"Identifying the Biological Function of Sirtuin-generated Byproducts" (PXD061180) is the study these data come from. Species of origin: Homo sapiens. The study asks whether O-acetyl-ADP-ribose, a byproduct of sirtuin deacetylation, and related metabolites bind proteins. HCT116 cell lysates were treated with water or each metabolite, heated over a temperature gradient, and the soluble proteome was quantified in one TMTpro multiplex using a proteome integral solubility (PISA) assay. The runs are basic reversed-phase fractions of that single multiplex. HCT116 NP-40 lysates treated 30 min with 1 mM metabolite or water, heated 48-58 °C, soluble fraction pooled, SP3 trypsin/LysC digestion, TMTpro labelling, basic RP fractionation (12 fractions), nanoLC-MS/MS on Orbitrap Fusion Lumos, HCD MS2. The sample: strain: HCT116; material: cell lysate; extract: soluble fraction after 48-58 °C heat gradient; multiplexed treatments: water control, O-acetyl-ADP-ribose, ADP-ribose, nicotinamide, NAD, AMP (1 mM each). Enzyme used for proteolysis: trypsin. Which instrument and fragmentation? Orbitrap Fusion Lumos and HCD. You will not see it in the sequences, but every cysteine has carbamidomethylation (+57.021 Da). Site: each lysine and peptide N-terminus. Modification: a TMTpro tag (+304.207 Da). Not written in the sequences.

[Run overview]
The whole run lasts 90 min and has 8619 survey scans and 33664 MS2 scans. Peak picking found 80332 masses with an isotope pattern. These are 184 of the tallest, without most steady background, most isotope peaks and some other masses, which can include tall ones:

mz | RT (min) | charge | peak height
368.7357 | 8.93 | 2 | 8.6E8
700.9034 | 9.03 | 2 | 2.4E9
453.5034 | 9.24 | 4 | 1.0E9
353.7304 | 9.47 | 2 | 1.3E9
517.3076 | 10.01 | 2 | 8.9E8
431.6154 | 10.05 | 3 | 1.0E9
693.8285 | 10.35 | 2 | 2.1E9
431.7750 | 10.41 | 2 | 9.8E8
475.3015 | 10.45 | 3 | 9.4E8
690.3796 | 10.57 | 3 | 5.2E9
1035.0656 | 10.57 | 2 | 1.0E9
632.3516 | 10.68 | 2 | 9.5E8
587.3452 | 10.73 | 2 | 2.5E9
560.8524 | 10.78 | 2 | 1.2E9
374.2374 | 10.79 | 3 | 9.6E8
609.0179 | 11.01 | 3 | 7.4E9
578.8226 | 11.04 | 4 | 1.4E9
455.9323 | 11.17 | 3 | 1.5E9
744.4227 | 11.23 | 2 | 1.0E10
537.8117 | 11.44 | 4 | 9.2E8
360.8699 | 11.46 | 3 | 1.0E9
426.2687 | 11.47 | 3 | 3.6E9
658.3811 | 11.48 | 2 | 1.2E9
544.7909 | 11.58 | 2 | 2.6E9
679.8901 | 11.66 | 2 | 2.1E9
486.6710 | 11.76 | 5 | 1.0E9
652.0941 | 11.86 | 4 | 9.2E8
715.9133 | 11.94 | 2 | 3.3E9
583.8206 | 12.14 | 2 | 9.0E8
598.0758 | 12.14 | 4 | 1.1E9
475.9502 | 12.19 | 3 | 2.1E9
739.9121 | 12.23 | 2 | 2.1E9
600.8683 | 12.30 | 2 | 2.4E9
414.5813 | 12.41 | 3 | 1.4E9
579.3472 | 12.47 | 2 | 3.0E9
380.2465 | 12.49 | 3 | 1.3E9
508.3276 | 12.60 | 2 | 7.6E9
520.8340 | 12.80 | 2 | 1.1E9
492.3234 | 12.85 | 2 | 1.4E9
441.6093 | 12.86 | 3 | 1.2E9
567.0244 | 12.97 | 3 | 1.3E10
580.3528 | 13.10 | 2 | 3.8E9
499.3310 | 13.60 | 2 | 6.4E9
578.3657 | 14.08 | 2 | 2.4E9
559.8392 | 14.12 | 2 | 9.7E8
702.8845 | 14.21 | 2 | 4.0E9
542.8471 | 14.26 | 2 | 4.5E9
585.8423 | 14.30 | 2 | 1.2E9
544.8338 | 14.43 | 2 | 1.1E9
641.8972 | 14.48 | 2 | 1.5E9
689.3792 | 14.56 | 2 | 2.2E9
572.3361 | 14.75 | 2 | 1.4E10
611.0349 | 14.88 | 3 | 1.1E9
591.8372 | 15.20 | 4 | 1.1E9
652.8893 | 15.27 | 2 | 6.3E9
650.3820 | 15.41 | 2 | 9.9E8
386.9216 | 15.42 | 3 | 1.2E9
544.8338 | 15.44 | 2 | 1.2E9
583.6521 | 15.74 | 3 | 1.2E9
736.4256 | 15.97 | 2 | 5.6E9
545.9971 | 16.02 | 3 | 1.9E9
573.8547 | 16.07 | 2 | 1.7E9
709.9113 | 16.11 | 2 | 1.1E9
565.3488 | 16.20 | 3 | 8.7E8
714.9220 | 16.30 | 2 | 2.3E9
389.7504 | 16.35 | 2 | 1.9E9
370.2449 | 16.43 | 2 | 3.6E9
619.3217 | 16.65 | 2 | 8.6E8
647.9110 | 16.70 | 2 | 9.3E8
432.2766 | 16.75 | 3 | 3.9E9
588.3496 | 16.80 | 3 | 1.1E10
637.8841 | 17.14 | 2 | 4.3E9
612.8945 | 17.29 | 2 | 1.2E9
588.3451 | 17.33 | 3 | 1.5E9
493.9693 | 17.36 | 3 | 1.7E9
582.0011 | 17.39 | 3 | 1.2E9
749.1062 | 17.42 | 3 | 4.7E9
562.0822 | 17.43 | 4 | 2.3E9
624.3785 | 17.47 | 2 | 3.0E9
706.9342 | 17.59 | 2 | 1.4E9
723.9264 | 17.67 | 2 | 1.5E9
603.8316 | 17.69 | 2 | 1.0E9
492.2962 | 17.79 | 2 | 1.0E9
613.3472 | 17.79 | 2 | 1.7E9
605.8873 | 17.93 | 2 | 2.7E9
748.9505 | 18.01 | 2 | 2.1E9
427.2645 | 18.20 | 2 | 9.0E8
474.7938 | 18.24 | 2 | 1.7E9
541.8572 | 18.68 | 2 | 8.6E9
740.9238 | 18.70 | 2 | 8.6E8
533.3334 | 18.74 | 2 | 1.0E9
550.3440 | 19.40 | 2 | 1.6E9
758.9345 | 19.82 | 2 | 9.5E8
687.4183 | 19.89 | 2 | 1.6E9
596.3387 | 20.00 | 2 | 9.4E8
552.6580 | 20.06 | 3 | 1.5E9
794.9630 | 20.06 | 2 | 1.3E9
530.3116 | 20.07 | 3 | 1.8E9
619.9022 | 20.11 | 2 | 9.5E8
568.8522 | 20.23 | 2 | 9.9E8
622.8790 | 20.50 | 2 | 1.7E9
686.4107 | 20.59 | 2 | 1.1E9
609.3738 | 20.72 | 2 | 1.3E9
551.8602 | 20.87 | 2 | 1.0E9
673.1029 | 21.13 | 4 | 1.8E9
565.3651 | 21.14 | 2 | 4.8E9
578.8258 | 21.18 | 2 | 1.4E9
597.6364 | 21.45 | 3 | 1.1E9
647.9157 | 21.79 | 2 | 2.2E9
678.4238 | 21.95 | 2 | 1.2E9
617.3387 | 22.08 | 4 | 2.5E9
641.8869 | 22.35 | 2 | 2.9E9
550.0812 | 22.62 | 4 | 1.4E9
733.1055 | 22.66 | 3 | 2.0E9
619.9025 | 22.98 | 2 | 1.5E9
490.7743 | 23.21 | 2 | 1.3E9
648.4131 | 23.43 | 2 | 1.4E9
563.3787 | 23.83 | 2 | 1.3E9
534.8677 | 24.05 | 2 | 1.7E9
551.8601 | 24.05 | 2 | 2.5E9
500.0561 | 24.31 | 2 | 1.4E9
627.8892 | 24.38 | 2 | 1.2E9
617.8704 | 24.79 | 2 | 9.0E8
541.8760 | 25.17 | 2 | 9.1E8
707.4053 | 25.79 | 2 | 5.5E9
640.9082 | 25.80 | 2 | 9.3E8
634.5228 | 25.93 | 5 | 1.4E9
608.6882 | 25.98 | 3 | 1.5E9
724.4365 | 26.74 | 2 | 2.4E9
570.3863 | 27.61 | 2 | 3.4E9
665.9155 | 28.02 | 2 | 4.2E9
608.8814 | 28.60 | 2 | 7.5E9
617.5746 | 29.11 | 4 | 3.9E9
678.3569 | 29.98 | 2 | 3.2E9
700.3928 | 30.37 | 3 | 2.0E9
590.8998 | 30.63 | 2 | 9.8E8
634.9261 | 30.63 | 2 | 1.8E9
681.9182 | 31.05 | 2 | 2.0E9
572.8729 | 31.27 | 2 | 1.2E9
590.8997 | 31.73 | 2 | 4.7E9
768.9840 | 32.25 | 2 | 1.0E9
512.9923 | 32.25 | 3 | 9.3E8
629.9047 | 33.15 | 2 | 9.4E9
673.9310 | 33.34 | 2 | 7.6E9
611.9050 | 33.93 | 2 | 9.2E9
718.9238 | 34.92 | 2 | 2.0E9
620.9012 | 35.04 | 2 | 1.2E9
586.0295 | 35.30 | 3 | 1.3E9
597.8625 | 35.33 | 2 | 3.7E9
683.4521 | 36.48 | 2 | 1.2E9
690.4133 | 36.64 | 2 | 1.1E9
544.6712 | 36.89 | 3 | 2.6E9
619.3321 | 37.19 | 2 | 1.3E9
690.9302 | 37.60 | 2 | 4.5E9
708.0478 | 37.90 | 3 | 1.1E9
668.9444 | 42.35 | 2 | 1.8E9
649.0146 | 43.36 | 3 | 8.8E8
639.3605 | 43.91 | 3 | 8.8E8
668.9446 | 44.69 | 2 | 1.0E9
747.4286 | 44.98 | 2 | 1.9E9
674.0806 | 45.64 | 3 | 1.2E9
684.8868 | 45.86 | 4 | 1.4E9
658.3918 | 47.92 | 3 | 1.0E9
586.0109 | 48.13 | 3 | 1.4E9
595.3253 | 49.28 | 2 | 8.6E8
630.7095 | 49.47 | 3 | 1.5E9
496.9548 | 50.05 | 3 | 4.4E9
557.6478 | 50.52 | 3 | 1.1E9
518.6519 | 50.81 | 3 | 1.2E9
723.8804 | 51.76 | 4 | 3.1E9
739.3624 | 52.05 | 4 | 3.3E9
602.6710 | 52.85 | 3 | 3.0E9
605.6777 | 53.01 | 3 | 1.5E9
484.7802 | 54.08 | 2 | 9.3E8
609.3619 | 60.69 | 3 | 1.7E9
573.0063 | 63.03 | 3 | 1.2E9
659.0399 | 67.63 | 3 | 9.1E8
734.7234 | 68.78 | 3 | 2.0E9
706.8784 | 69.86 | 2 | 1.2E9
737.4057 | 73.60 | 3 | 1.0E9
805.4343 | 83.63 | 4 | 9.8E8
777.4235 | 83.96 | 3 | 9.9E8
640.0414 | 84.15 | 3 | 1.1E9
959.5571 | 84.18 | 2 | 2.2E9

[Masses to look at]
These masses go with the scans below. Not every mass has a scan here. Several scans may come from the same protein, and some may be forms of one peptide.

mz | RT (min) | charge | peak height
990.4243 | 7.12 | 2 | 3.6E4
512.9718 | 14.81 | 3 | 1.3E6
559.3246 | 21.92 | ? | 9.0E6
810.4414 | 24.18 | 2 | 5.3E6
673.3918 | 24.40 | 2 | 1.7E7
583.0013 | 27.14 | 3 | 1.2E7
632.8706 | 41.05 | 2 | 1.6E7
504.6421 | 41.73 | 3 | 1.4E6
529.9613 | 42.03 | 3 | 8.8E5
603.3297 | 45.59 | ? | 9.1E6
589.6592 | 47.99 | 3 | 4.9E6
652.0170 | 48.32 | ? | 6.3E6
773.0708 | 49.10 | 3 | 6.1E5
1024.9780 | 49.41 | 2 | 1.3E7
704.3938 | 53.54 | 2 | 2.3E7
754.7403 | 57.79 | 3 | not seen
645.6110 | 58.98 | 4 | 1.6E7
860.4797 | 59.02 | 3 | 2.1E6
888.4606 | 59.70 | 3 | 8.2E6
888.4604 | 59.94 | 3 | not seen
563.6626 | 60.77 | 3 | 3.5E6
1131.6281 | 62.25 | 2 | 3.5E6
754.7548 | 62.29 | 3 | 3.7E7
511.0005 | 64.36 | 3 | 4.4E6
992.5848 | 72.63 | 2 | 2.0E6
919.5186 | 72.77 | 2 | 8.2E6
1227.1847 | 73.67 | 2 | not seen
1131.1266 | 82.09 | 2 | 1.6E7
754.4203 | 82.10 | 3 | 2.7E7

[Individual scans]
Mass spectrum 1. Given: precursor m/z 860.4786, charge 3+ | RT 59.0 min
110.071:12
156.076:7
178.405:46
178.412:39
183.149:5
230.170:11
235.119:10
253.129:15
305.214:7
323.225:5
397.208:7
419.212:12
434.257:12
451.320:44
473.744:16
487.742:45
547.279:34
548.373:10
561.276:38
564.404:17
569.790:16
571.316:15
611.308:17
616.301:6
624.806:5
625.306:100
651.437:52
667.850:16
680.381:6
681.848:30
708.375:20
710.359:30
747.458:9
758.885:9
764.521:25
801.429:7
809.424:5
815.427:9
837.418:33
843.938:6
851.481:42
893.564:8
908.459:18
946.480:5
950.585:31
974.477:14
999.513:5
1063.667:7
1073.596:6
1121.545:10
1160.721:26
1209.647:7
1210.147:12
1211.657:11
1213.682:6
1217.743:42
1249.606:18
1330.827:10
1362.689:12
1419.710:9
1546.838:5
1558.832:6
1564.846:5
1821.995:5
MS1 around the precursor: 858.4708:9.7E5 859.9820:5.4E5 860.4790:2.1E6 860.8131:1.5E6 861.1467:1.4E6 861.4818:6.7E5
Identified fragments: 451.320 is y1 +K | 564.404 is y2 +L | 651.437 is y3 +S | 764.521 is y4 +I | 893.564 is y5 +E | 950.585 is y6 +G | 1063.667 is y7 +L | 1160.721 is y8 +P | 1217.743 is y9 +G | 1330.827 is y10 +I | 1073.596 is y16²⁺ | 434.257 is b1 +E | 571.316 is b2 +H | 708.375 is b3 +H | 837.418 is b4 +E | 419.212 is b4²⁺ | 974.477 is b5 +H | 487.742 is b5²⁺ | 1121.545 is b6 +F | 561.276 is b6²⁺ | 1249.606 is b7 +Q | 625.306 is b7²⁺ | 1362.689 is b8 +I | 681.848 is b8²⁺ | 1419.710 is b9 +G | 710.359 is b9²⁺ | 758.885 is b10²⁺ +P | 815.427 is b11²⁺ +L | 843.938 is b12²⁺ +G | 908.459 is b13²⁺ +E | 616.301 is b7-H2O²⁺ | 999.513 is b15-H2O²⁺ | 680.381 is a3 | 809.424 is a4 | 946.480 is a5 | 397.208 is internal-PLGE | 110.071 is immonium H | 305.214 is tag ion
Rank 1: EHHEHFQIGPLGEISLK - 99%

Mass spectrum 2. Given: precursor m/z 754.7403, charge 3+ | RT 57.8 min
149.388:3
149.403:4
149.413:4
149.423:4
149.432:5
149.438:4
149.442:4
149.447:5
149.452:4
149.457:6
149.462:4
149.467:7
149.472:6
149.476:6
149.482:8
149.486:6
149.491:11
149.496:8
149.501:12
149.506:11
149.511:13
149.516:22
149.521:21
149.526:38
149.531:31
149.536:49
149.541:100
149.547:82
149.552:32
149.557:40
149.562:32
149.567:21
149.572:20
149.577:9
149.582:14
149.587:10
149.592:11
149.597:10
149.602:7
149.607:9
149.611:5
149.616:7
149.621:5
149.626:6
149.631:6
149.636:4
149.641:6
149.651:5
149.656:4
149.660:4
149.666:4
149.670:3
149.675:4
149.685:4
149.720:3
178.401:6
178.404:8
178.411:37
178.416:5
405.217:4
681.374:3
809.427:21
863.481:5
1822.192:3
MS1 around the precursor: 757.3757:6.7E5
Identified fragments: 809.427 is y7 | 405.217 is y7²⁺ | 681.374 is b4 | 863.481 is b6-H2O
Rank 1: STTSLSVSWSIPPPQQSR - 60%

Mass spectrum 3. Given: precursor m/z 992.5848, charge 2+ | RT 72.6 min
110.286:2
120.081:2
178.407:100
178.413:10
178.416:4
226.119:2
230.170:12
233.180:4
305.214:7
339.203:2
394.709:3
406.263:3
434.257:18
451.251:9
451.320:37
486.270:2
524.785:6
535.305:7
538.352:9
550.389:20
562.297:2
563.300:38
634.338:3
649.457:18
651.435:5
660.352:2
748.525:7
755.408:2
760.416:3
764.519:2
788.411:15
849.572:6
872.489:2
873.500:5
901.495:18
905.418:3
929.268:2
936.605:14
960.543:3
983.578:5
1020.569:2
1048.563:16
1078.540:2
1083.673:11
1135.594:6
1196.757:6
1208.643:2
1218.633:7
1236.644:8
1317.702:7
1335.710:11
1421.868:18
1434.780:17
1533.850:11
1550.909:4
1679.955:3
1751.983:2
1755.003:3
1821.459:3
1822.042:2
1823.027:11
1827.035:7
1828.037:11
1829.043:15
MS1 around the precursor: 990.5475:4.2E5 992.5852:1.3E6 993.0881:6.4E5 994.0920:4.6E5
Identified fragments: 451.320 is y1 +K | 550.389 is y2 +V | 649.457 is y3 +V | 748.525 is y4 +V | 849.572 is y5 +T | 936.605 is y6 +S | 1083.673 is y7 +F | 1196.757 is y8 +L | 1421.868 is y10 +PQ | 1550.909 is y11 +E | 434.257 is b1 +E | 563.300 is b2 +E | 660.352 is b3 +P | 788.411 is b4 +Q | 901.495 is b5 +L | 1048.563 is b6 +F | 1135.594 is b7 +S | 1236.644 is b8 +T | 1335.710 is b9 +V | 1434.780 is b10 +V | 1533.850 is b11 +V | 1218.633 is b8-H2O | 1317.702 is b9-H2O | 406.263 is a1 | 535.305 is a2 | 760.416 is a4 | 873.500 is a5 | 1020.569 is a6 | 1208.643 is a8 | 983.578 is prec-H2O²⁺ | 226.119 is internal-PQ | 339.203 is internal-PQL | 486.270 is internal-PQLF | 120.081 is immonium F | 305.214 is tag ion
Rank 1: EEPQLFSTVVVK - 99%

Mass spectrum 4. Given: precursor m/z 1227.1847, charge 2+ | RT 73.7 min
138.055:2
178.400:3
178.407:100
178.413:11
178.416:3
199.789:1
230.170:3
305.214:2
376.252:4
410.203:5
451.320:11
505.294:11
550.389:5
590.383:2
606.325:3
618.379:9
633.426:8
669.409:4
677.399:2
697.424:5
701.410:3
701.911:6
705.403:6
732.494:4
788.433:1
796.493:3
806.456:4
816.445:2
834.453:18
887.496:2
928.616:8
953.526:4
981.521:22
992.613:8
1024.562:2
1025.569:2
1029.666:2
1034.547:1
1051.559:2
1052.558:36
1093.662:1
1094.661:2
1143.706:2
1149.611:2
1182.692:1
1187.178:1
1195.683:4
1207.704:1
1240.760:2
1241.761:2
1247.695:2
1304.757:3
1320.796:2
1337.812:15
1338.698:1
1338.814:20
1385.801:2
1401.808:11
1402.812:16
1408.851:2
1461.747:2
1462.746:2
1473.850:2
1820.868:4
Identified fragments: 451.320 is y1 +K | 550.389 is y2 +V | 697.424 is y3 +M[+15.9949] | 796.493 is y4 +V | 992.613 is y6 +PV | 1093.662 is y7 +T | 1207.704 is y8 +N | 1304.757 is y9 +P | 1401.808 is y10 +P | 701.410 is y10²⁺ | 376.252 is b1 +A | 505.294 is b2 +E | 618.379 is b3 +I | 705.403 is b4 +S | 834.453 is b5 +E | 981.521 is b6 +F | 1052.558 is b7 +A | 1149.611 is b8 +P | 1461.747 is b11 +PNT | 633.426 is y3-CH4SO | 732.494 is y4-CH4SO | 928.616 is y6-CH4SO | 1029.666 is y7-CH4SO | 1143.706 is y8-CH4SO | 1240.760 is y9-CH4SO | 1337.812 is y10-CH4SO | 669.409 is y10-CH4SO²⁺ | 1408.851 is y11-CH4SO | 816.445 is b5-H2O | 1034.547 is b7-H2O | 590.383 is a3 | 806.456 is a5 | 953.526 is a6 | 1024.562 is a7 | 410.203 is internal-PPNT | 606.325 is internal-PPNTPV | 305.214 is tag ion | 1025.569 is a7 iso1 | 1094.661 is y7 iso1 | 1241.761 is y9-CH4SO iso1 | 1338.814 is y10-CH4SO iso1 | 1402.812 is y10 iso1 | 1462.746 is b11 iso1
Rank 1: AEISEFAPPNTPVVM[+15.9949]VK - 99%

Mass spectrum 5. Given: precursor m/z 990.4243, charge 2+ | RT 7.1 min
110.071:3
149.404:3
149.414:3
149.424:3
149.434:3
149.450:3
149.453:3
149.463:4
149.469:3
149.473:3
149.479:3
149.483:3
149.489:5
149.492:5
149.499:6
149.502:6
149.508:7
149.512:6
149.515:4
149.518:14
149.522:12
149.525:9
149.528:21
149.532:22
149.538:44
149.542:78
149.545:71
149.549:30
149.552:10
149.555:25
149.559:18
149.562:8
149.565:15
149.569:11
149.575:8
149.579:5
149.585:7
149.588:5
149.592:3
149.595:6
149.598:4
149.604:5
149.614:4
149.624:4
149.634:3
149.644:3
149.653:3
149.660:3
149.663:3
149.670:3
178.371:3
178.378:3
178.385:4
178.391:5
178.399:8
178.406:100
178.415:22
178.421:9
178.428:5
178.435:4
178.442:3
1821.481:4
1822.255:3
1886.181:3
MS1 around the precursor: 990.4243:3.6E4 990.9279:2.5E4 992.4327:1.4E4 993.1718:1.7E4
Identified fragments: nothing assigned
Rank 1: unassigned

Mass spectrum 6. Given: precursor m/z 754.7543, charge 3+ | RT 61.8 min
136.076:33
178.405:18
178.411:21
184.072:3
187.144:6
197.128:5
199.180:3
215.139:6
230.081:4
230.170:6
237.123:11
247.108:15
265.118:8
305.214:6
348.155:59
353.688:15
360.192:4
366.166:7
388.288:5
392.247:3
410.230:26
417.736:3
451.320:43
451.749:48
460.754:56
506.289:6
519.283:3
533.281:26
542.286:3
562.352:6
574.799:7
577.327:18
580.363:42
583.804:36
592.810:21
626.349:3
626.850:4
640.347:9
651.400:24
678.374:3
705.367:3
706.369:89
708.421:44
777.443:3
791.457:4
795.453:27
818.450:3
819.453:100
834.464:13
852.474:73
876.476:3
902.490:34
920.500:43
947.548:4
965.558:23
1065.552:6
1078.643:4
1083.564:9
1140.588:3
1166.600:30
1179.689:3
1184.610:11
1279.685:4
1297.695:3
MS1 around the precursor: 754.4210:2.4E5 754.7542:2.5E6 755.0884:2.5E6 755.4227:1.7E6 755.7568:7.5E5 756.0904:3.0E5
Identified fragments: 451.320 is y1 +K | 580.363 is y2 +E | 651.400 is y3 +A | 708.421 is y4 +G | 795.453 is y5 +S | 852.474 is y6 +G | 965.558 is y7 +L | 1078.643 is y8 +L | 1179.689 is y9 +T | 392.247 is b1 +S | 506.289 is b2 +N | 577.327 is b3 +A | 706.369 is b4 +E | 819.453 is b5 +I | 920.500 is b6 +T | 1083.564 is b7 +Y | 1184.610 is b8 +T | 1297.695 is b9 +L | 562.352 is y2-H2O | 777.443 is y5-H2O | 834.464 is y6-H2O | 417.736 is y6-H2O²⁺ | 947.548 is y7-H2O | 902.490 is b6-H2O | 1065.552 is b7-H2O | 1166.600 is b8-H2O | 1279.685 is b9-H2O | 678.374 is a4 | 791.457 is a5 | 187.144 is internal-IT-CO | 197.128 is internal-IT-H2O | 215.139 is internal-IT | 237.123 is internal-TY-CO | 247.108 is internal-TY-H2O | 265.118 is internal-TY | 348.155 is internal-TYT-H2O | 366.166 is internal-TYT | 136.076 is immonium Y | 305.214 is tag ion
Rank 1: SNAEITYTLLGSGAEK - 99%

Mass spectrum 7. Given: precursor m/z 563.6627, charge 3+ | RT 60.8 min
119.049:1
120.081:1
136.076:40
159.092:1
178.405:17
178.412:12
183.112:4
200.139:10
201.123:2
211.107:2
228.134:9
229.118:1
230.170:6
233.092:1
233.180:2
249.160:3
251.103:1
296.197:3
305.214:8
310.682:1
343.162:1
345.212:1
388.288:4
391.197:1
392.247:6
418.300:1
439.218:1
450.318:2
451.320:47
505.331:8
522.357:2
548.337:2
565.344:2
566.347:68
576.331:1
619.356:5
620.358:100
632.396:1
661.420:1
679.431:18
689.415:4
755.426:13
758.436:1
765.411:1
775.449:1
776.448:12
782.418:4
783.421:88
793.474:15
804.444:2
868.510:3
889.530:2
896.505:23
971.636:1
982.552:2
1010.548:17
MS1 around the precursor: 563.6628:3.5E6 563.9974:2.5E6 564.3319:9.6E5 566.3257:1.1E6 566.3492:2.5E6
Identified fragments: 451.320 is y1 +K | 566.347 is y2 +D | 679.431 is y3 +L | 793.474 is y4 +N | 392.247 is b1 +S | 505.331 is b2 +L | 620.358 is b3 +D | 783.421 is b4 +Y | 896.505 is b5 +L | 1010.548 is b6 +N | 548.337 is y2-H2O | 661.420 is y3-H2O | 776.448 is y4-NH3 | 889.530 is y5-NH3 | 765.411 is b4-H2O | 755.426 is a4 | 868.510 is a5 | 982.552 is a6 | 200.139 is internal-LN-CO | 201.123 is internal-LD-CO | 228.134 is internal-LN | 229.118 is internal-LD | 343.162 is internal-NLD | 391.197 is internal-YLN | 136.076 is immonium Y | 305.214 is tag ion
Rank 1: SLDYLNLDK - 99%

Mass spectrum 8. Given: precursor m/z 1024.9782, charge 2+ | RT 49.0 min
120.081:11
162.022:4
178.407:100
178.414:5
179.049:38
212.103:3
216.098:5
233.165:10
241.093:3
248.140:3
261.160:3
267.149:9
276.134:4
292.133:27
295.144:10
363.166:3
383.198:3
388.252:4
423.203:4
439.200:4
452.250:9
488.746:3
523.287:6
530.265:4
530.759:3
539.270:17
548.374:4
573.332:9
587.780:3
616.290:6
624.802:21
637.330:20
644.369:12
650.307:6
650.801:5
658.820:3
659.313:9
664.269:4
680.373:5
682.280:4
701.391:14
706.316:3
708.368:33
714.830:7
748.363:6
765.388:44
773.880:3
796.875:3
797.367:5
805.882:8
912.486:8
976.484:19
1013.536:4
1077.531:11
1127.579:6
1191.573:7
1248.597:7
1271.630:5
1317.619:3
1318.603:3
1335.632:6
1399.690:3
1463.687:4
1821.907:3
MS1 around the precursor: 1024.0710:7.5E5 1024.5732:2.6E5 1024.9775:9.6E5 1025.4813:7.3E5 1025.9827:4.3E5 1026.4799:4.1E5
Identified fragments: nothing assigned
Rank 1: no peptide assigned

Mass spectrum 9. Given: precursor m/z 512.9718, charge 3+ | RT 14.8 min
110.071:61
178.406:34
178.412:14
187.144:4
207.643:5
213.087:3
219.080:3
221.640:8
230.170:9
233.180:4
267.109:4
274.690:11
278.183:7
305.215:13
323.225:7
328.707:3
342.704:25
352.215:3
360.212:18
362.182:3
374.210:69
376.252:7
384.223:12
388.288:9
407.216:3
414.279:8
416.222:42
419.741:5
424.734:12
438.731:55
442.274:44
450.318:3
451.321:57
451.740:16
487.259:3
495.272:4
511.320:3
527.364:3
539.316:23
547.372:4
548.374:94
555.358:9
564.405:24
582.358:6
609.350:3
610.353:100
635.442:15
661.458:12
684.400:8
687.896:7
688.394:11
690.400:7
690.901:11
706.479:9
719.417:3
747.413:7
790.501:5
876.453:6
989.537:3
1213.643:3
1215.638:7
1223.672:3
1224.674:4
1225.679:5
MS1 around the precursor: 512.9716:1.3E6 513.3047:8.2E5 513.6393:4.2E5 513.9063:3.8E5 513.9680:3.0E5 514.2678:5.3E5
Identified fragments: 451.321 is y1 +K | 564.405 is y2 +L | 635.442 is y3 +A | 706.479 is y4 +A | 442.274 is b1 +H | 221.640 is b1²⁺ | 555.358 is b2 +I | 278.183 is b2²⁺ | 684.400 is b3 +E | 342.704 is b3²⁺ | 416.222 is b4²⁺ +M[+15.9949] | 451.740 is b5²⁺ +A | 487.259 is b6²⁺ +A | 539.316 is y7-H2O²⁺ | 407.216 is b4-H2O²⁺ | 414.279 is a1 | 527.364 is a2 | 110.071 is immonium H | 305.215 is tag ion
Rank 1: HIEM[+15.9949]AALK - 99%

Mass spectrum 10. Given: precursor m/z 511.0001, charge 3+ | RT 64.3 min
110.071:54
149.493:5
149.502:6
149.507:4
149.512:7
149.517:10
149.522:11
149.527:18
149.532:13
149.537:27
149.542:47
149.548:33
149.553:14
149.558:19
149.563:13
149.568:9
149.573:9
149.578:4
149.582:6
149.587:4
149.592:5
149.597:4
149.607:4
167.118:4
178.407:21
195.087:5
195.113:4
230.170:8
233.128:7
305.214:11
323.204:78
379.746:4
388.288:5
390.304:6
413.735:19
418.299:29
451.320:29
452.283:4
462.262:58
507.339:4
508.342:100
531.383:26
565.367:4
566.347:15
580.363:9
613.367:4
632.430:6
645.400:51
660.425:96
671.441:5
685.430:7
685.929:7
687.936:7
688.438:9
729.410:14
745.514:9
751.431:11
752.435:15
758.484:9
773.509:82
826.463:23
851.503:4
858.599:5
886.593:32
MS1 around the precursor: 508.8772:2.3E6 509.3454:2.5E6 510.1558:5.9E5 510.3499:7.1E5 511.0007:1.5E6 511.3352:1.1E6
Identified fragments: 451.320 is y1 +K | 508.342 is y2 +G | 645.400 is y3 +H | 323.204 is y3²⁺ | 758.484 is y4 +I | 379.746 is y4²⁺ | 418.299 is b1 +L | 531.383 is b2 +I | 660.425 is b3 +E | 773.509 is b4 +L | 886.593 is b5 +I | 390.304 is a1 | 632.430 is a3 | 745.514 is a4 | 858.599 is a5 | 195.087 is internal-HG | 110.071 is immonium H | 305.214 is tag ion
Rank 1: LIELIHGK - 99%

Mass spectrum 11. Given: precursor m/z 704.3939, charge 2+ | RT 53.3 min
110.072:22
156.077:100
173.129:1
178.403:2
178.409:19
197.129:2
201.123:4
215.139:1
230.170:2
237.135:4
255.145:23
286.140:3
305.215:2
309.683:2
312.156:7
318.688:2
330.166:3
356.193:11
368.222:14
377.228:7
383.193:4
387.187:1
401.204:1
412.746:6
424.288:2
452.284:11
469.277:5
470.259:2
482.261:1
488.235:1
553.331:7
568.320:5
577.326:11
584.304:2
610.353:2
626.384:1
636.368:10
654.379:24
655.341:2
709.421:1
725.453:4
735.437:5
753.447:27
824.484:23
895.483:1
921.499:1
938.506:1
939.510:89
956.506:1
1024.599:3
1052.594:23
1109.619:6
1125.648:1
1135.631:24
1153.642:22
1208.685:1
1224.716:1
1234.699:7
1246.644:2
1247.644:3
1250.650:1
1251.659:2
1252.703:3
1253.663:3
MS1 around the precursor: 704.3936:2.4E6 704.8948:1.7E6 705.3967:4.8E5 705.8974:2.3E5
Identified fragments: 156.077 is y1 +H | 255.145 is y2 +V | 356.193 is y3 +T | 469.277 is y4 +I | 584.304 is y5 +D | 655.341 is y6 +A | 956.506 is y9 +TTV | 452.284 is b1 +F | 553.331 is b2 +T | 654.379 is b3 +T | 753.447 is b4 +V | 824.484 is b5 +A | 939.510 is b6 +D | 1052.594 is b7 +I | 1153.642 is b8 +T | 1252.703 is b9 +V | 237.135 is y2-H2O | 636.368 is b3-H2O | 735.437 is b4-H2O | 921.499 is b6-H2O | 1135.631 is b8-H2O | 1234.699 is b9-H2O | 424.288 is a1 | 626.384 is a3 | 725.453 is a4 | 1024.599 is a7 | 1125.648 is a8 | 1224.716 is a9 | 173.129 is internal-TV-CO | 197.129 is internal-IT-H2O | 201.123 is internal-TV | 215.139 is internal-IT | 286.140 is internal-VAD | 312.156 is internal-DIT-H2O | 330.166 is internal-DIT | 387.187 is internal-TVAD | 401.204 is internal-ADIT | 110.072 is immonium H | 305.215 is tag ion
Rank 1: FTTVADITVH - 99%

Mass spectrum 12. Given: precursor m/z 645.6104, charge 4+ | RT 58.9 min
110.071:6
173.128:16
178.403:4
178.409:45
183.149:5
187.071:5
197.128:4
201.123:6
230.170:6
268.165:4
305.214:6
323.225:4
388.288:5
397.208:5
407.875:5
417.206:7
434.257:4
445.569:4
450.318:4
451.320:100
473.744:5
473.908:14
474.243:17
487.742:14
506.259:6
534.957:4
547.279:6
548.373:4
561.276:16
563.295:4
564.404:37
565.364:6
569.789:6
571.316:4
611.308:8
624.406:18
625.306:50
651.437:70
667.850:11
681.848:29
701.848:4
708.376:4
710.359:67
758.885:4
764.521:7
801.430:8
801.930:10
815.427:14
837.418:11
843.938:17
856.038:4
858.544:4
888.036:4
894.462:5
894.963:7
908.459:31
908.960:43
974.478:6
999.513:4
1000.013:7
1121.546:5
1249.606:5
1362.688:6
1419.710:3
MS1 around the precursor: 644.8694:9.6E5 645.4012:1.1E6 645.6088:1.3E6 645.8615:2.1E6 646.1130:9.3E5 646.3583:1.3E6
Same neutral mass as scan 1, at another charge and at about the same time. The peaks in common include scan 1's b10²⁺, b11²⁺, b12²⁺, b13²⁺, y1, y2, y3 and y4.
Identified fragments: 451.320 is y1 +K | 564.404 is y2 +L | 651.437 is y3 +S | 764.521 is y4 +I | 434.257 is b1 +E | 571.316 is b2 +H | 708.376 is b3 +H | 837.418 is b4 +E | 974.478 is b5 +H | 487.742 is b5²⁺ | 1121.546 is b6 +F | 561.276 is b6²⁺ | 1249.606 is b7 +Q | 625.306 is b7²⁺ | 417.206 is b7³⁺ | 1362.688 is b8 +I | 681.848 is b8²⁺ | 1419.710 is b9 +G | 710.359 is b9²⁺ | 473.908 is b9³⁺ | 758.885 is b10²⁺ +P | 506.259 is b10³⁺ | 815.427 is b11²⁺ +L | 843.938 is b12²⁺ +G | 908.459 is b13²⁺ +E | 701.848 is b9-NH3²⁺ | 999.513 is b15-H2O²⁺ | 1000.013 is b15-NH3²⁺ | 173.128 is internal-IS-CO | 187.071 is internal-GE | 201.123 is internal-IS | 268.165 is internal-IGP | 397.208 is internal-PLGE | 110.071 is immonium H | 305.214 is tag ion | 474.243 is b9³⁺ iso1 | 908.960 is b13²⁺ iso1
Rank 1: EHHEHFQIGPLGEISLK - 99%

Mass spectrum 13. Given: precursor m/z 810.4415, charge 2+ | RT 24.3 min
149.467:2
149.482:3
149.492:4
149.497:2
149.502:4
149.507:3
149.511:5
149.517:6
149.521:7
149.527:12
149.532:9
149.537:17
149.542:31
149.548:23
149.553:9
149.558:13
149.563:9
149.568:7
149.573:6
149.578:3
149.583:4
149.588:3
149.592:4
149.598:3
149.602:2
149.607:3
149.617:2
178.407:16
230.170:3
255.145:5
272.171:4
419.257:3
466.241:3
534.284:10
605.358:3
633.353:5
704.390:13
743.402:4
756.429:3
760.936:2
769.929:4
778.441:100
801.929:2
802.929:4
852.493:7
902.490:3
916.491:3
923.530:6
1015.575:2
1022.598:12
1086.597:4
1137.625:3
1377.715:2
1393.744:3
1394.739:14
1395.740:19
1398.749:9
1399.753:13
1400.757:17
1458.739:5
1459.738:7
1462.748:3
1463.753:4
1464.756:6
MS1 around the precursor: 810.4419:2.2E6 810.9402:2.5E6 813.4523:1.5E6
Identified fragments: 272.171 is y2 +PR | 916.491 is y8 | 1086.597 is y10 +VA | 419.257 is b1 +N | 534.284 is b2 +D | 633.353 is b3 +V | 704.390 is b4 +A | 902.490 is b6 +PT | 1015.575 is b7 +L | 255.145 is y2-NH3 | 852.493 is y8-CH4SO | 923.530 is y9-CH4SO | 1022.598 is y10-CH4SO | 1137.625 is y11-CH4SO | 605.358 is a3 | 778.441 is prec-CH4SO²⁺ | 801.929 is prec-NH3²⁺
Rank 1: NDVAPTLM[+15.9949]SVPR - 90%

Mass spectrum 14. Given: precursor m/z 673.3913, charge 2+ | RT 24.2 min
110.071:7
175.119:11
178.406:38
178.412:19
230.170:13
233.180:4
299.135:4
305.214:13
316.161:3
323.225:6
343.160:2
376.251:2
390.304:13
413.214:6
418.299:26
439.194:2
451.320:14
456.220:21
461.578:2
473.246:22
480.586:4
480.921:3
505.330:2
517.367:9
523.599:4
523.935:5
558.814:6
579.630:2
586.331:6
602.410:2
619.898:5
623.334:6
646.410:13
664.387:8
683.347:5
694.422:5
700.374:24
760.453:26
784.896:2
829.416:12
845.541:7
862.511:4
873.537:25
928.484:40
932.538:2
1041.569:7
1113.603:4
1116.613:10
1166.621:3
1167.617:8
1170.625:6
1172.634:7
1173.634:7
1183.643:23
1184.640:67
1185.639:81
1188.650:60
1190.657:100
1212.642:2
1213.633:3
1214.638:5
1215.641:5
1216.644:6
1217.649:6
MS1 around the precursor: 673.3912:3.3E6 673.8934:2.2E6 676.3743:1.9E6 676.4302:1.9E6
Identified fragments: 175.119 is y1 +R | 473.246 is y5 | 586.331 is y6 +L | 700.374 is y7 +N | 829.416 is y8 +E | 928.484 is y9 +V | 418.299 is b1 +I | 517.367 is b2 +V | 646.410 is b3 +E | 760.453 is b4 +N | 873.537 is b5 +L | 456.220 is y5-NH3 | 683.347 is y7-NH3 | 390.304 is a1 | 845.541 is a5 | 664.387 is prec-H2O²⁺ | 299.135 is internal-PGGS | 343.160 is internal-VEN | 305.214 is tag ion
Rank 1: IVENLPGGSR - 99%

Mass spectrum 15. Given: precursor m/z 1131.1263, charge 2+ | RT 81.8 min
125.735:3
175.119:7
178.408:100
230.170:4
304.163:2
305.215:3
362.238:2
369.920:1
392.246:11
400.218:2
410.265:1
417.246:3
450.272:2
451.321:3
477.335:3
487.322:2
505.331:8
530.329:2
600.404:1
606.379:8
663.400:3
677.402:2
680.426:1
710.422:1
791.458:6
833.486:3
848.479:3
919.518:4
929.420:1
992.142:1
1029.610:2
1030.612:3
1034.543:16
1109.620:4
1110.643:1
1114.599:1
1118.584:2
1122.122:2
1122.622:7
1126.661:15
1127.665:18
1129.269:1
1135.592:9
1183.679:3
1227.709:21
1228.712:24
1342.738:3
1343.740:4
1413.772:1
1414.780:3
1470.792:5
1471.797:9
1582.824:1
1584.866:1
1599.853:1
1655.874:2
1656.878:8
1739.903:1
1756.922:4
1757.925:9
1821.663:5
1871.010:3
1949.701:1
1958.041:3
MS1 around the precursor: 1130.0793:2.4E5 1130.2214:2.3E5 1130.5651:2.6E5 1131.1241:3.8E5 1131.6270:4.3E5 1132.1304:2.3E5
Identified fragments: 175.119 is y1 +R | 304.163 is y2 +E | 417.246 is y3 +I | 530.329 is y4 +I | 677.402 is y5 +F | 833.486 is y7 +GV | 1029.610 is y9 +PV | 1126.661 is y10 +P | 1227.709 is y11 +T | 1342.738 is y12 +D | 1413.772 is y13 +A | 1470.792 is y14 +G | 1655.874 is y16 +GQ | 1756.922 is y17 +T | 392.246 is b1 +S | 505.331 is b2 +I | 606.379 is b3 +T | 663.400 is b4 +G | 791.458 is b5 +Q | 848.479 is b6 +G | 919.518 is b7 +A | 1034.543 is b8 +D | 1135.592 is b9 +T | 1584.866 is b14 | 400.218 is y3-NH3 | 1739.903 is y17-NH3 | 487.322 is b2-H2O | 477.335 is a2 | 1122.122 is prec-H2O²⁺ | 1122.622 is prec-NH3²⁺ | 450.272 is internal-PPVGV | 305.215 is tag ion | 1030.612 is y9 iso1 | 1127.665 is y10 iso1 | 1228.712 is y11 iso1 | 1343.740 is y12 iso1 | 1471.797 is y14 iso1
Rank 1: SITGQGADTPPVGVFIIER - 99%

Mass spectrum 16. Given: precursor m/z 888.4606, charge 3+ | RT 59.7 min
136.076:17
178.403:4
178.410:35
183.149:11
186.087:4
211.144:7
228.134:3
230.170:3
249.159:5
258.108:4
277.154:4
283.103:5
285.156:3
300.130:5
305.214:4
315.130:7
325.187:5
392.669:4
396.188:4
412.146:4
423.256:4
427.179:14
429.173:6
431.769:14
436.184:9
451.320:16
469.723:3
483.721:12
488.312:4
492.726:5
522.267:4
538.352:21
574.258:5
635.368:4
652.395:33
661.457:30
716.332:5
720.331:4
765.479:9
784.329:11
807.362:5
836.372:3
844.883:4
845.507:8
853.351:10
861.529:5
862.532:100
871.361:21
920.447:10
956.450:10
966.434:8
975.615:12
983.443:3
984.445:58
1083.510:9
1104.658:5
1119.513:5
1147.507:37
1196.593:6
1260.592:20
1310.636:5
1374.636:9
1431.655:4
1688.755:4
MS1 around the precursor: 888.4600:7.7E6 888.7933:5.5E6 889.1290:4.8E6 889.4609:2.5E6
Identified fragments: 451.320 is y1 +K | 538.352 is y2 +S | 652.395 is y3 +N | 765.479 is y4 +L | 862.532 is y5 +P | 431.769 is y5²⁺ | 975.615 is y6 +L | 488.312 is y6²⁺ | 1104.658 is y7 +E | 522.267 is b2 +GC | 784.329 is b4 +M[+15.9949]D | 871.361 is b5 +S | 984.445 is b6 +I | 1147.507 is b7 +Y | 1260.592 is b8 +L | 1374.636 is b9 +N | 1431.655 is b10 +G | 1688.755 is b12 +QE | 635.368 is y3-NH3 | 845.507 is y5-NH3 | 423.256 is y5-NH3²⁺ | 720.331 is b4-CH4SO | 807.362 is b5-CH4SO | 853.351 is b5-H2O | 920.447 is b6-CH4SO | 966.434 is b6-H2O | 1083.510 is b7-CH4SO | 1196.593 is b8-CH4SO | 1310.636 is b9-CH4SO | 956.450 is a6 | 1119.513 is a7 | 183.149 is internal-LP-CO | 186.087 is internal-GQ | 211.144 is internal-LP | 228.134 is internal-LN | 249.159 is internal-IY-CO | 258.108 is internal-QE | 277.154 is internal-IY | 285.156 is internal-LNG | 300.130 is internal-NGQ | 315.130 is internal-GQE | 325.187 is internal-PLN | 429.173 is internal-NGQE | 136.076 is immonium Y | 305.214 is tag ion
Rank 1: GCM[+15.9949]DSIYLNGQELPLNSK - 99%

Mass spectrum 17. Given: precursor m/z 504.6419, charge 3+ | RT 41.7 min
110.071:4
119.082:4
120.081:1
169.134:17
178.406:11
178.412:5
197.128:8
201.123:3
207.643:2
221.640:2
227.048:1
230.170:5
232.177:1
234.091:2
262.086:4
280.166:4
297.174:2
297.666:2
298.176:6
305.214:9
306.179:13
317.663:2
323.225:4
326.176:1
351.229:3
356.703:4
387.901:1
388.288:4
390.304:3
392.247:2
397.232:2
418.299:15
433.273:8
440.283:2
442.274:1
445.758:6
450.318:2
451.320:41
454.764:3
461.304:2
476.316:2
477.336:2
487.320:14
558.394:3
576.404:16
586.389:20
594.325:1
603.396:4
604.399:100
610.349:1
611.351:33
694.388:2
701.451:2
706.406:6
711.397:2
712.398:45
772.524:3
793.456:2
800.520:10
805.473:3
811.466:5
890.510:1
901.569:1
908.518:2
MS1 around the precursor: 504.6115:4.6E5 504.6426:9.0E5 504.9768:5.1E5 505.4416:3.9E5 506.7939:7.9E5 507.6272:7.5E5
Identified fragments: 451.320 is y1 +K | 611.351 is y2 +C | 306.179 is y2²⁺ | 712.398 is y3 +T | 356.703 is y3²⁺ | 811.466 is y4 +V | 908.518 is y5 +P | 454.764 is y5²⁺ | 418.299 is b1 +L | 604.399 is b3 +SV | 701.451 is b4 +P | 800.520 is b5 +V | 901.569 is b6 +T | 594.325 is y2-NH3 | 297.666 is y2-NH3²⁺ | 694.388 is y3-H2O | 793.456 is y4-H2O | 397.232 is y4-H2O²⁺ | 890.510 is y5-H2O | 445.758 is y5-H2O²⁺ | 487.320 is b2-H2O | 586.389 is b3-H2O | 390.304 is a1 | 477.336 is a2 | 576.404 is a3 | 772.524 is a5 | 169.134 is internal-VP-CO | 197.128 is internal-VP | 201.123 is internal-VT | 234.091 is internal-TC-CO | 262.086 is internal-TC | 280.166 is internal-PVT-H2O | 298.176 is internal-PVT | 305.214 is tag ion
Rank 1: LSVPVTCK - 99%

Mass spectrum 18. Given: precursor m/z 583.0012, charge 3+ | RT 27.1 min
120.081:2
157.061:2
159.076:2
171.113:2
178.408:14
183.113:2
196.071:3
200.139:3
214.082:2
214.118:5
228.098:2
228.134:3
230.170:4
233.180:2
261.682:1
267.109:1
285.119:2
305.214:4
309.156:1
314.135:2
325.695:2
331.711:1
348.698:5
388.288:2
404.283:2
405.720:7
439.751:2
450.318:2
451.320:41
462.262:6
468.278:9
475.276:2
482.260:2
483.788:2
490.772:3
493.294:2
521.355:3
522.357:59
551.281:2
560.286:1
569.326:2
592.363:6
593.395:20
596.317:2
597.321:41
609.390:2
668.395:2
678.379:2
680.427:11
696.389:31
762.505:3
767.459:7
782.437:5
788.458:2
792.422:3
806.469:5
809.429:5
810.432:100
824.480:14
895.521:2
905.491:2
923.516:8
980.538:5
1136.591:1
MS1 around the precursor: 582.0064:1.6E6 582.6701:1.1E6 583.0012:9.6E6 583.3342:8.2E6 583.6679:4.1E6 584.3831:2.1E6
Identified fragments: 451.320 is y1 +K | 522.357 is y2 +A | 261.682 is y2²⁺ | 593.395 is y3 +A | 680.427 is y4 +S | 767.459 is y5 +S | 824.480 is y6 +G | 468.278 is b1 +Y | 597.321 is b2 +E | 696.389 is b3 +V | 810.432 is b4 +N | 923.516 is b5 +I | 980.538 is b6 +G | 331.711 is y4-H2O²⁺ | 806.469 is y6-H2O | 678.379 is b3-H2O | 792.422 is b4-H2O | 1136.591 is b8-H2O | 569.326 is a2 | 668.395 is a3 | 782.437 is a4 | 895.521 is a5 | 159.076 is internal-SA | 171.113 is internal-IG | 200.139 is internal-NI-CO | 214.118 is internal-VN | 228.134 is internal-NI | 305.214 is tag ion
Rank 1: YEVNIGSSAAK - 99%

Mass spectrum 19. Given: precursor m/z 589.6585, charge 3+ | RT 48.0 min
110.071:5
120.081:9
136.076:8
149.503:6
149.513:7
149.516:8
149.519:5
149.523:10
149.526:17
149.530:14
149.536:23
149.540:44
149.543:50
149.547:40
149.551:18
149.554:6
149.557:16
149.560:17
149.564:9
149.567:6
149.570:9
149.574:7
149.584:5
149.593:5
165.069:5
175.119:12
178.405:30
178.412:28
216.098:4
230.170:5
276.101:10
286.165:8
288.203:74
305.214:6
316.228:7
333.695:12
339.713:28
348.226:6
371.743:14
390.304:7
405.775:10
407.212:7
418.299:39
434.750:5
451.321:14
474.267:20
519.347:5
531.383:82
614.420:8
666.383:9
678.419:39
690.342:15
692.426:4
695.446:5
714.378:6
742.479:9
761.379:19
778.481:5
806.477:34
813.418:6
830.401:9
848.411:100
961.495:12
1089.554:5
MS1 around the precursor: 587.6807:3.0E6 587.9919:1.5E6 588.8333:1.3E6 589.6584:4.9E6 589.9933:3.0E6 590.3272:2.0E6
Identified fragments: 175.119 is y1 +R | 288.203 is y2 +I | 474.267 is y4 +AD | 690.342 is y6 +TD | 761.379 is y7 +A | 848.411 is y8 +S | 961.495 is y9 +I | 1089.554 is y10 +Q | 418.299 is b1 +L | 531.383 is b2 +I | 678.419 is b3 +M[+15.9949] | 806.477 is b4 +Q | 830.401 is y8-H2O | 614.420 is b3-CH4SO | 742.479 is b4-CH4SO | 390.304 is a1 | 778.481 is a4 | 276.101 is internal-M[+15.9949]Q | 305.214 is tag ion
Rank 1: LIM[+15.9949]QISATDADIR - 99%

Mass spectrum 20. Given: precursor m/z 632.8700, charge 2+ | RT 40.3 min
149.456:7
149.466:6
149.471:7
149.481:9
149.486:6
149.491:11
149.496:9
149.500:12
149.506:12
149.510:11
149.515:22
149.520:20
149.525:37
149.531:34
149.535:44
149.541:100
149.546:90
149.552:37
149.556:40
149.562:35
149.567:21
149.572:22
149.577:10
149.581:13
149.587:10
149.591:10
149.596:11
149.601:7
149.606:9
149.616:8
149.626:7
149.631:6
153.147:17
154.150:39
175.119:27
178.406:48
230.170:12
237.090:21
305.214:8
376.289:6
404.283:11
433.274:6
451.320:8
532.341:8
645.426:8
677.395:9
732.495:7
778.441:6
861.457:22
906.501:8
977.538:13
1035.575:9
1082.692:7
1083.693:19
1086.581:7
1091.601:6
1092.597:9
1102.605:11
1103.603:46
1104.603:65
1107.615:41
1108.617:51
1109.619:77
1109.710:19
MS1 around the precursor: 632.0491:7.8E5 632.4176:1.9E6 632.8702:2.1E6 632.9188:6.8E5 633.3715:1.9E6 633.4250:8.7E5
Identified fragments: 175.119 is y1 +R | 861.457 is y7 | 404.283 is b1 +V | 677.395 is b3 +SW | 778.441 is b4 +T | 906.501 is b5 +Q | 977.538 is b6 +A | 376.289 is a1 | 305.214 is tag ion
Rank 1: VSWTQALR - 90%

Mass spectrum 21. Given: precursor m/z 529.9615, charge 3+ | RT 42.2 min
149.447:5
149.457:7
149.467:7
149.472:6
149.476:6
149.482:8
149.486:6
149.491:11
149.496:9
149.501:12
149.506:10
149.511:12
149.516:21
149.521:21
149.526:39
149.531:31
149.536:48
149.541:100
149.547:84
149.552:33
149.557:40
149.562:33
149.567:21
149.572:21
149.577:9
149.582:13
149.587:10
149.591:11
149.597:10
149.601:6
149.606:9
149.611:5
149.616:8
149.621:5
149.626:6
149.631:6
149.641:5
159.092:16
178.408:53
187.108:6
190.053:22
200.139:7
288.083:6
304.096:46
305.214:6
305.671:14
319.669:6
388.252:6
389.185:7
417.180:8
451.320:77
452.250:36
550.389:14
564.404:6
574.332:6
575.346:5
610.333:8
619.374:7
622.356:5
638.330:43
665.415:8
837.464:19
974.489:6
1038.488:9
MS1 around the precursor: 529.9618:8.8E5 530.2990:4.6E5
Identified fragments: 451.320 is y1 +K | 550.389 is y2 +V | 665.415 is y3 +D | 837.464 is y5 +GD | 452.250 is b1 +M[+15.9949] | 638.330 is b2 +W | 1038.488 is b6 | 574.332 is b2-CH4SO | 974.489 is b6-CH4SO | 610.333 is a2 | 159.092 is immonium W | 305.214 is tag ion
Rank 1: M[+15.9949]WLGDDVK - 99%

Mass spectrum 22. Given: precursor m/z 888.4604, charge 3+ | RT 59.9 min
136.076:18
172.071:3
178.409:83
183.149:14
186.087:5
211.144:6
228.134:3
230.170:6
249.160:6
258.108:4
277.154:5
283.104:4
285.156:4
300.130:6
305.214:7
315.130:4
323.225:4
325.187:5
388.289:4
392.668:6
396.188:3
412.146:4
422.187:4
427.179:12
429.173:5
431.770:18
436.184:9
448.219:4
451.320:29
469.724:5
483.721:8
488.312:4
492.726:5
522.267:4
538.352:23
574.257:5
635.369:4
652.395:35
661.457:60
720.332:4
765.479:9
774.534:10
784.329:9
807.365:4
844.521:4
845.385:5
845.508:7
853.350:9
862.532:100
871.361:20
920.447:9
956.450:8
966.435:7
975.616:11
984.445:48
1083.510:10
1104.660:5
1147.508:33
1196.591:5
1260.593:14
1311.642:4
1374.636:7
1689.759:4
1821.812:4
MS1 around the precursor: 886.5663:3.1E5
Same precursor as scan 16 and at about the same time. Recurring here: scan 16's y2, y3, y4, y5, y5²⁺, y6, y6²⁺ and y7.
Identified fragments: 451.320 is y1 +K | 538.352 is y2 +S | 652.395 is y3 +N | 765.479 is y4 +L | 862.532 is y5 +P | 431.770 is y5²⁺ | 975.616 is y6 +L | 488.312 is y6²⁺ | 1104.660 is y7 +E | 522.267 is b2 +GC | 784.329 is b4 +M[+15.9949]D | 871.361 is b5 +S | 984.445 is b6 +I | 1147.508 is b7 +Y | 1260.593 is b8 +L | 1374.636 is b9 +N | 635.369 is y3-NH3 | 844.521 is y5-H2O | 845.508 is y5-NH3 | 720.332 is b4-CH4SO | 807.365 is b5-CH4SO | 853.350 is b5-H2O | 920.447 is b6-CH4SO | 966.435 is b6-H2O | 1083.510 is b7-CH4SO | 1196.591 is b8-CH4SO | 956.450 is a6 | 172.071 is internal-NG | 183.149 is internal-LP-CO | 186.087 is internal-GQ | 211.144 is internal-LP | 228.134 is internal-LN | 249.160 is internal-IY-CO | 258.108 is internal-QE | 277.154 is internal-IY | 285.156 is internal-LNG | 300.130 is internal-NGQ | 315.130 is internal-GQE | 325.187 is internal-PLN | 429.173 is internal-NGQE | 448.219 is internal-YLNG | 136.076 is immonium Y | 305.214 is tag ion
Rank 1: GCM[+15.9949]DSIYLNGQELPLNSK - 99%

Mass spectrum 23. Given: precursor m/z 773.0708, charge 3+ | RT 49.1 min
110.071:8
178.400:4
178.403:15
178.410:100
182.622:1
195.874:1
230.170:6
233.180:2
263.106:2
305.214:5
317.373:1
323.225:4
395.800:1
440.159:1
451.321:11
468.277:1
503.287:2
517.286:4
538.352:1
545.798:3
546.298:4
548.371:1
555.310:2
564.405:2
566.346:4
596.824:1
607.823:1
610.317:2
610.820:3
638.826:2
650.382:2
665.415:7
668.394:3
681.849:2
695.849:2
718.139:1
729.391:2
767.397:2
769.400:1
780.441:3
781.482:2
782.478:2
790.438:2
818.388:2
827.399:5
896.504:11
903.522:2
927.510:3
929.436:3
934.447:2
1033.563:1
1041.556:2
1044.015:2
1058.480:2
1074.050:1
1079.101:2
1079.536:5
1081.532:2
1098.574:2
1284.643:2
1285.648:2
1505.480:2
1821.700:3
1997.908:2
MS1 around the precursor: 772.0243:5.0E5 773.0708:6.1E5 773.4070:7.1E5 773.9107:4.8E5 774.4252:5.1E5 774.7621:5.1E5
Identified fragments: 451.321 is y1 +K | 566.346 is y2 +D | 665.415 is y3 +V | 780.441 is y4 +D | 927.510 is y5 +F | 1041.556 is y6 +N | 1098.574 is y7 +G | 1284.643 is y9 +GE | 468.277 is b1 +Y | 555.310 is b2 +S | 668.394 is b3 +L | 781.482 is b4 +L | 896.504 is b5 +D | 1033.563 is b6 +H | 517.286 is b6²⁺ | 545.798 is b7²⁺ +G | 610.317 is b8²⁺ +E | 638.826 is b9²⁺ +G | 695.849 is b10²⁺ +N | 650.382 is b3-H2O | 818.388 is b12-NH3²⁺ | 767.397 is prec-NH3³⁺ | 110.071 is immonium H | 305.214 is tag ion | 610.820 is b8²⁺ iso1 | 1285.648 is y9 iso1
Rank 1: YSLLDHGEGNFDVDK - 99%

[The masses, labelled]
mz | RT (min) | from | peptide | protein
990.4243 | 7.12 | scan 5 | no label | -
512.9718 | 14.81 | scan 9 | HIEM[+15.9949]AALK | SETX
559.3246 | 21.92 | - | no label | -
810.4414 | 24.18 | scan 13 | NDVAPTLM[+15.9949]SVPR | CDH1
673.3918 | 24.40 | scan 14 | IVENLPGGSR | FAT1
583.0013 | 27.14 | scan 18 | YEVNIGSSAAK | FAT1
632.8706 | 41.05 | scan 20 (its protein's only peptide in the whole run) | VSWTQALR | NRF1 (rests on one peptide)
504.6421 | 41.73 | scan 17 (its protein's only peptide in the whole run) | LSVPVTCK | DUS1L (rests on one peptide)
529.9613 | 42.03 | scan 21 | M[+15.9949]WLGDDVK | GNE
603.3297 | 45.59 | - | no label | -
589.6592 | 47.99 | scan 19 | LIM[+15.9949]QISATDADIR | FAT1
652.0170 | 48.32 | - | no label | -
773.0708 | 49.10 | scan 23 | YSLLDHGEGNFDVDK | FAT1
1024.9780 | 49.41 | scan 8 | no label | -
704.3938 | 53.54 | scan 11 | FTTVADITVH | FAT1
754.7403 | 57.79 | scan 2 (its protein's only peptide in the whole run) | STTSLSVSWSIPPPQQSR (uncertain) | EPHA2, if the peptide is right (rests on one peptide)
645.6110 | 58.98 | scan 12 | EHHEHFQIGPLGEISLK | FAT1
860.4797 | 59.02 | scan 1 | EHHEHFQIGPLGEISLK | FAT1
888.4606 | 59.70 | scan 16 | GCM[+15.9949]DSIYLNGQELPLNSK | FAT1
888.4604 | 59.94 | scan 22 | GCM[+15.9949]DSIYLNGQELPLNSK | FAT1
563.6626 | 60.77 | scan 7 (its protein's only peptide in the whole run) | SLDYLNLDK | MACIR (rests on one peptide)
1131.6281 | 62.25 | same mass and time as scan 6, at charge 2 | SNAEITYTLLGSGAEK | FAT1
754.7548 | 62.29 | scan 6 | SNAEITYTLLGSGAEK | FAT1
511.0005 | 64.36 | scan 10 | LIELIHGK | SETX
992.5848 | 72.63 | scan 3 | EEPQLFSTVVVK | FAT1
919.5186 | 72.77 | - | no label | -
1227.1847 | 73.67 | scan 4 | AEISEFAPPNTPVVM[+15.9949]VK | FAT1
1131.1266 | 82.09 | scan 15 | SITGQGADTPPVGVFIIER | CDH1
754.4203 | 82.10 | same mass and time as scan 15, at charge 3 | SITGQGADTPPVGVFIIER | CDH1

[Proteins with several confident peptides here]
- Scans 1, 3, 4, 6, 11, 12, 14, 16, 18, 19, 22 and 23: 10 peptides of Protocadherin Fat 1 (FAT1, Q14517). These scans cover residues 374-390, 903-914, 964-978, 2122-2138, 2601-2611, 2818-2827, 3041-3069, 3621-3630 and 3975-3992 of its 4588 residues.
- Scans 9 and 10: 2 peptides of Probable helicase senataxin (SETX, Q7Z333). These scans cover residues 1474-1481 and 1519-1526 of its 2677 residues.
- Scans 13 and 15: 2 peptides of Cadherin-1 (CDH1, P12830). These scans cover residues 191-209 and 785-796 of its 882 residues.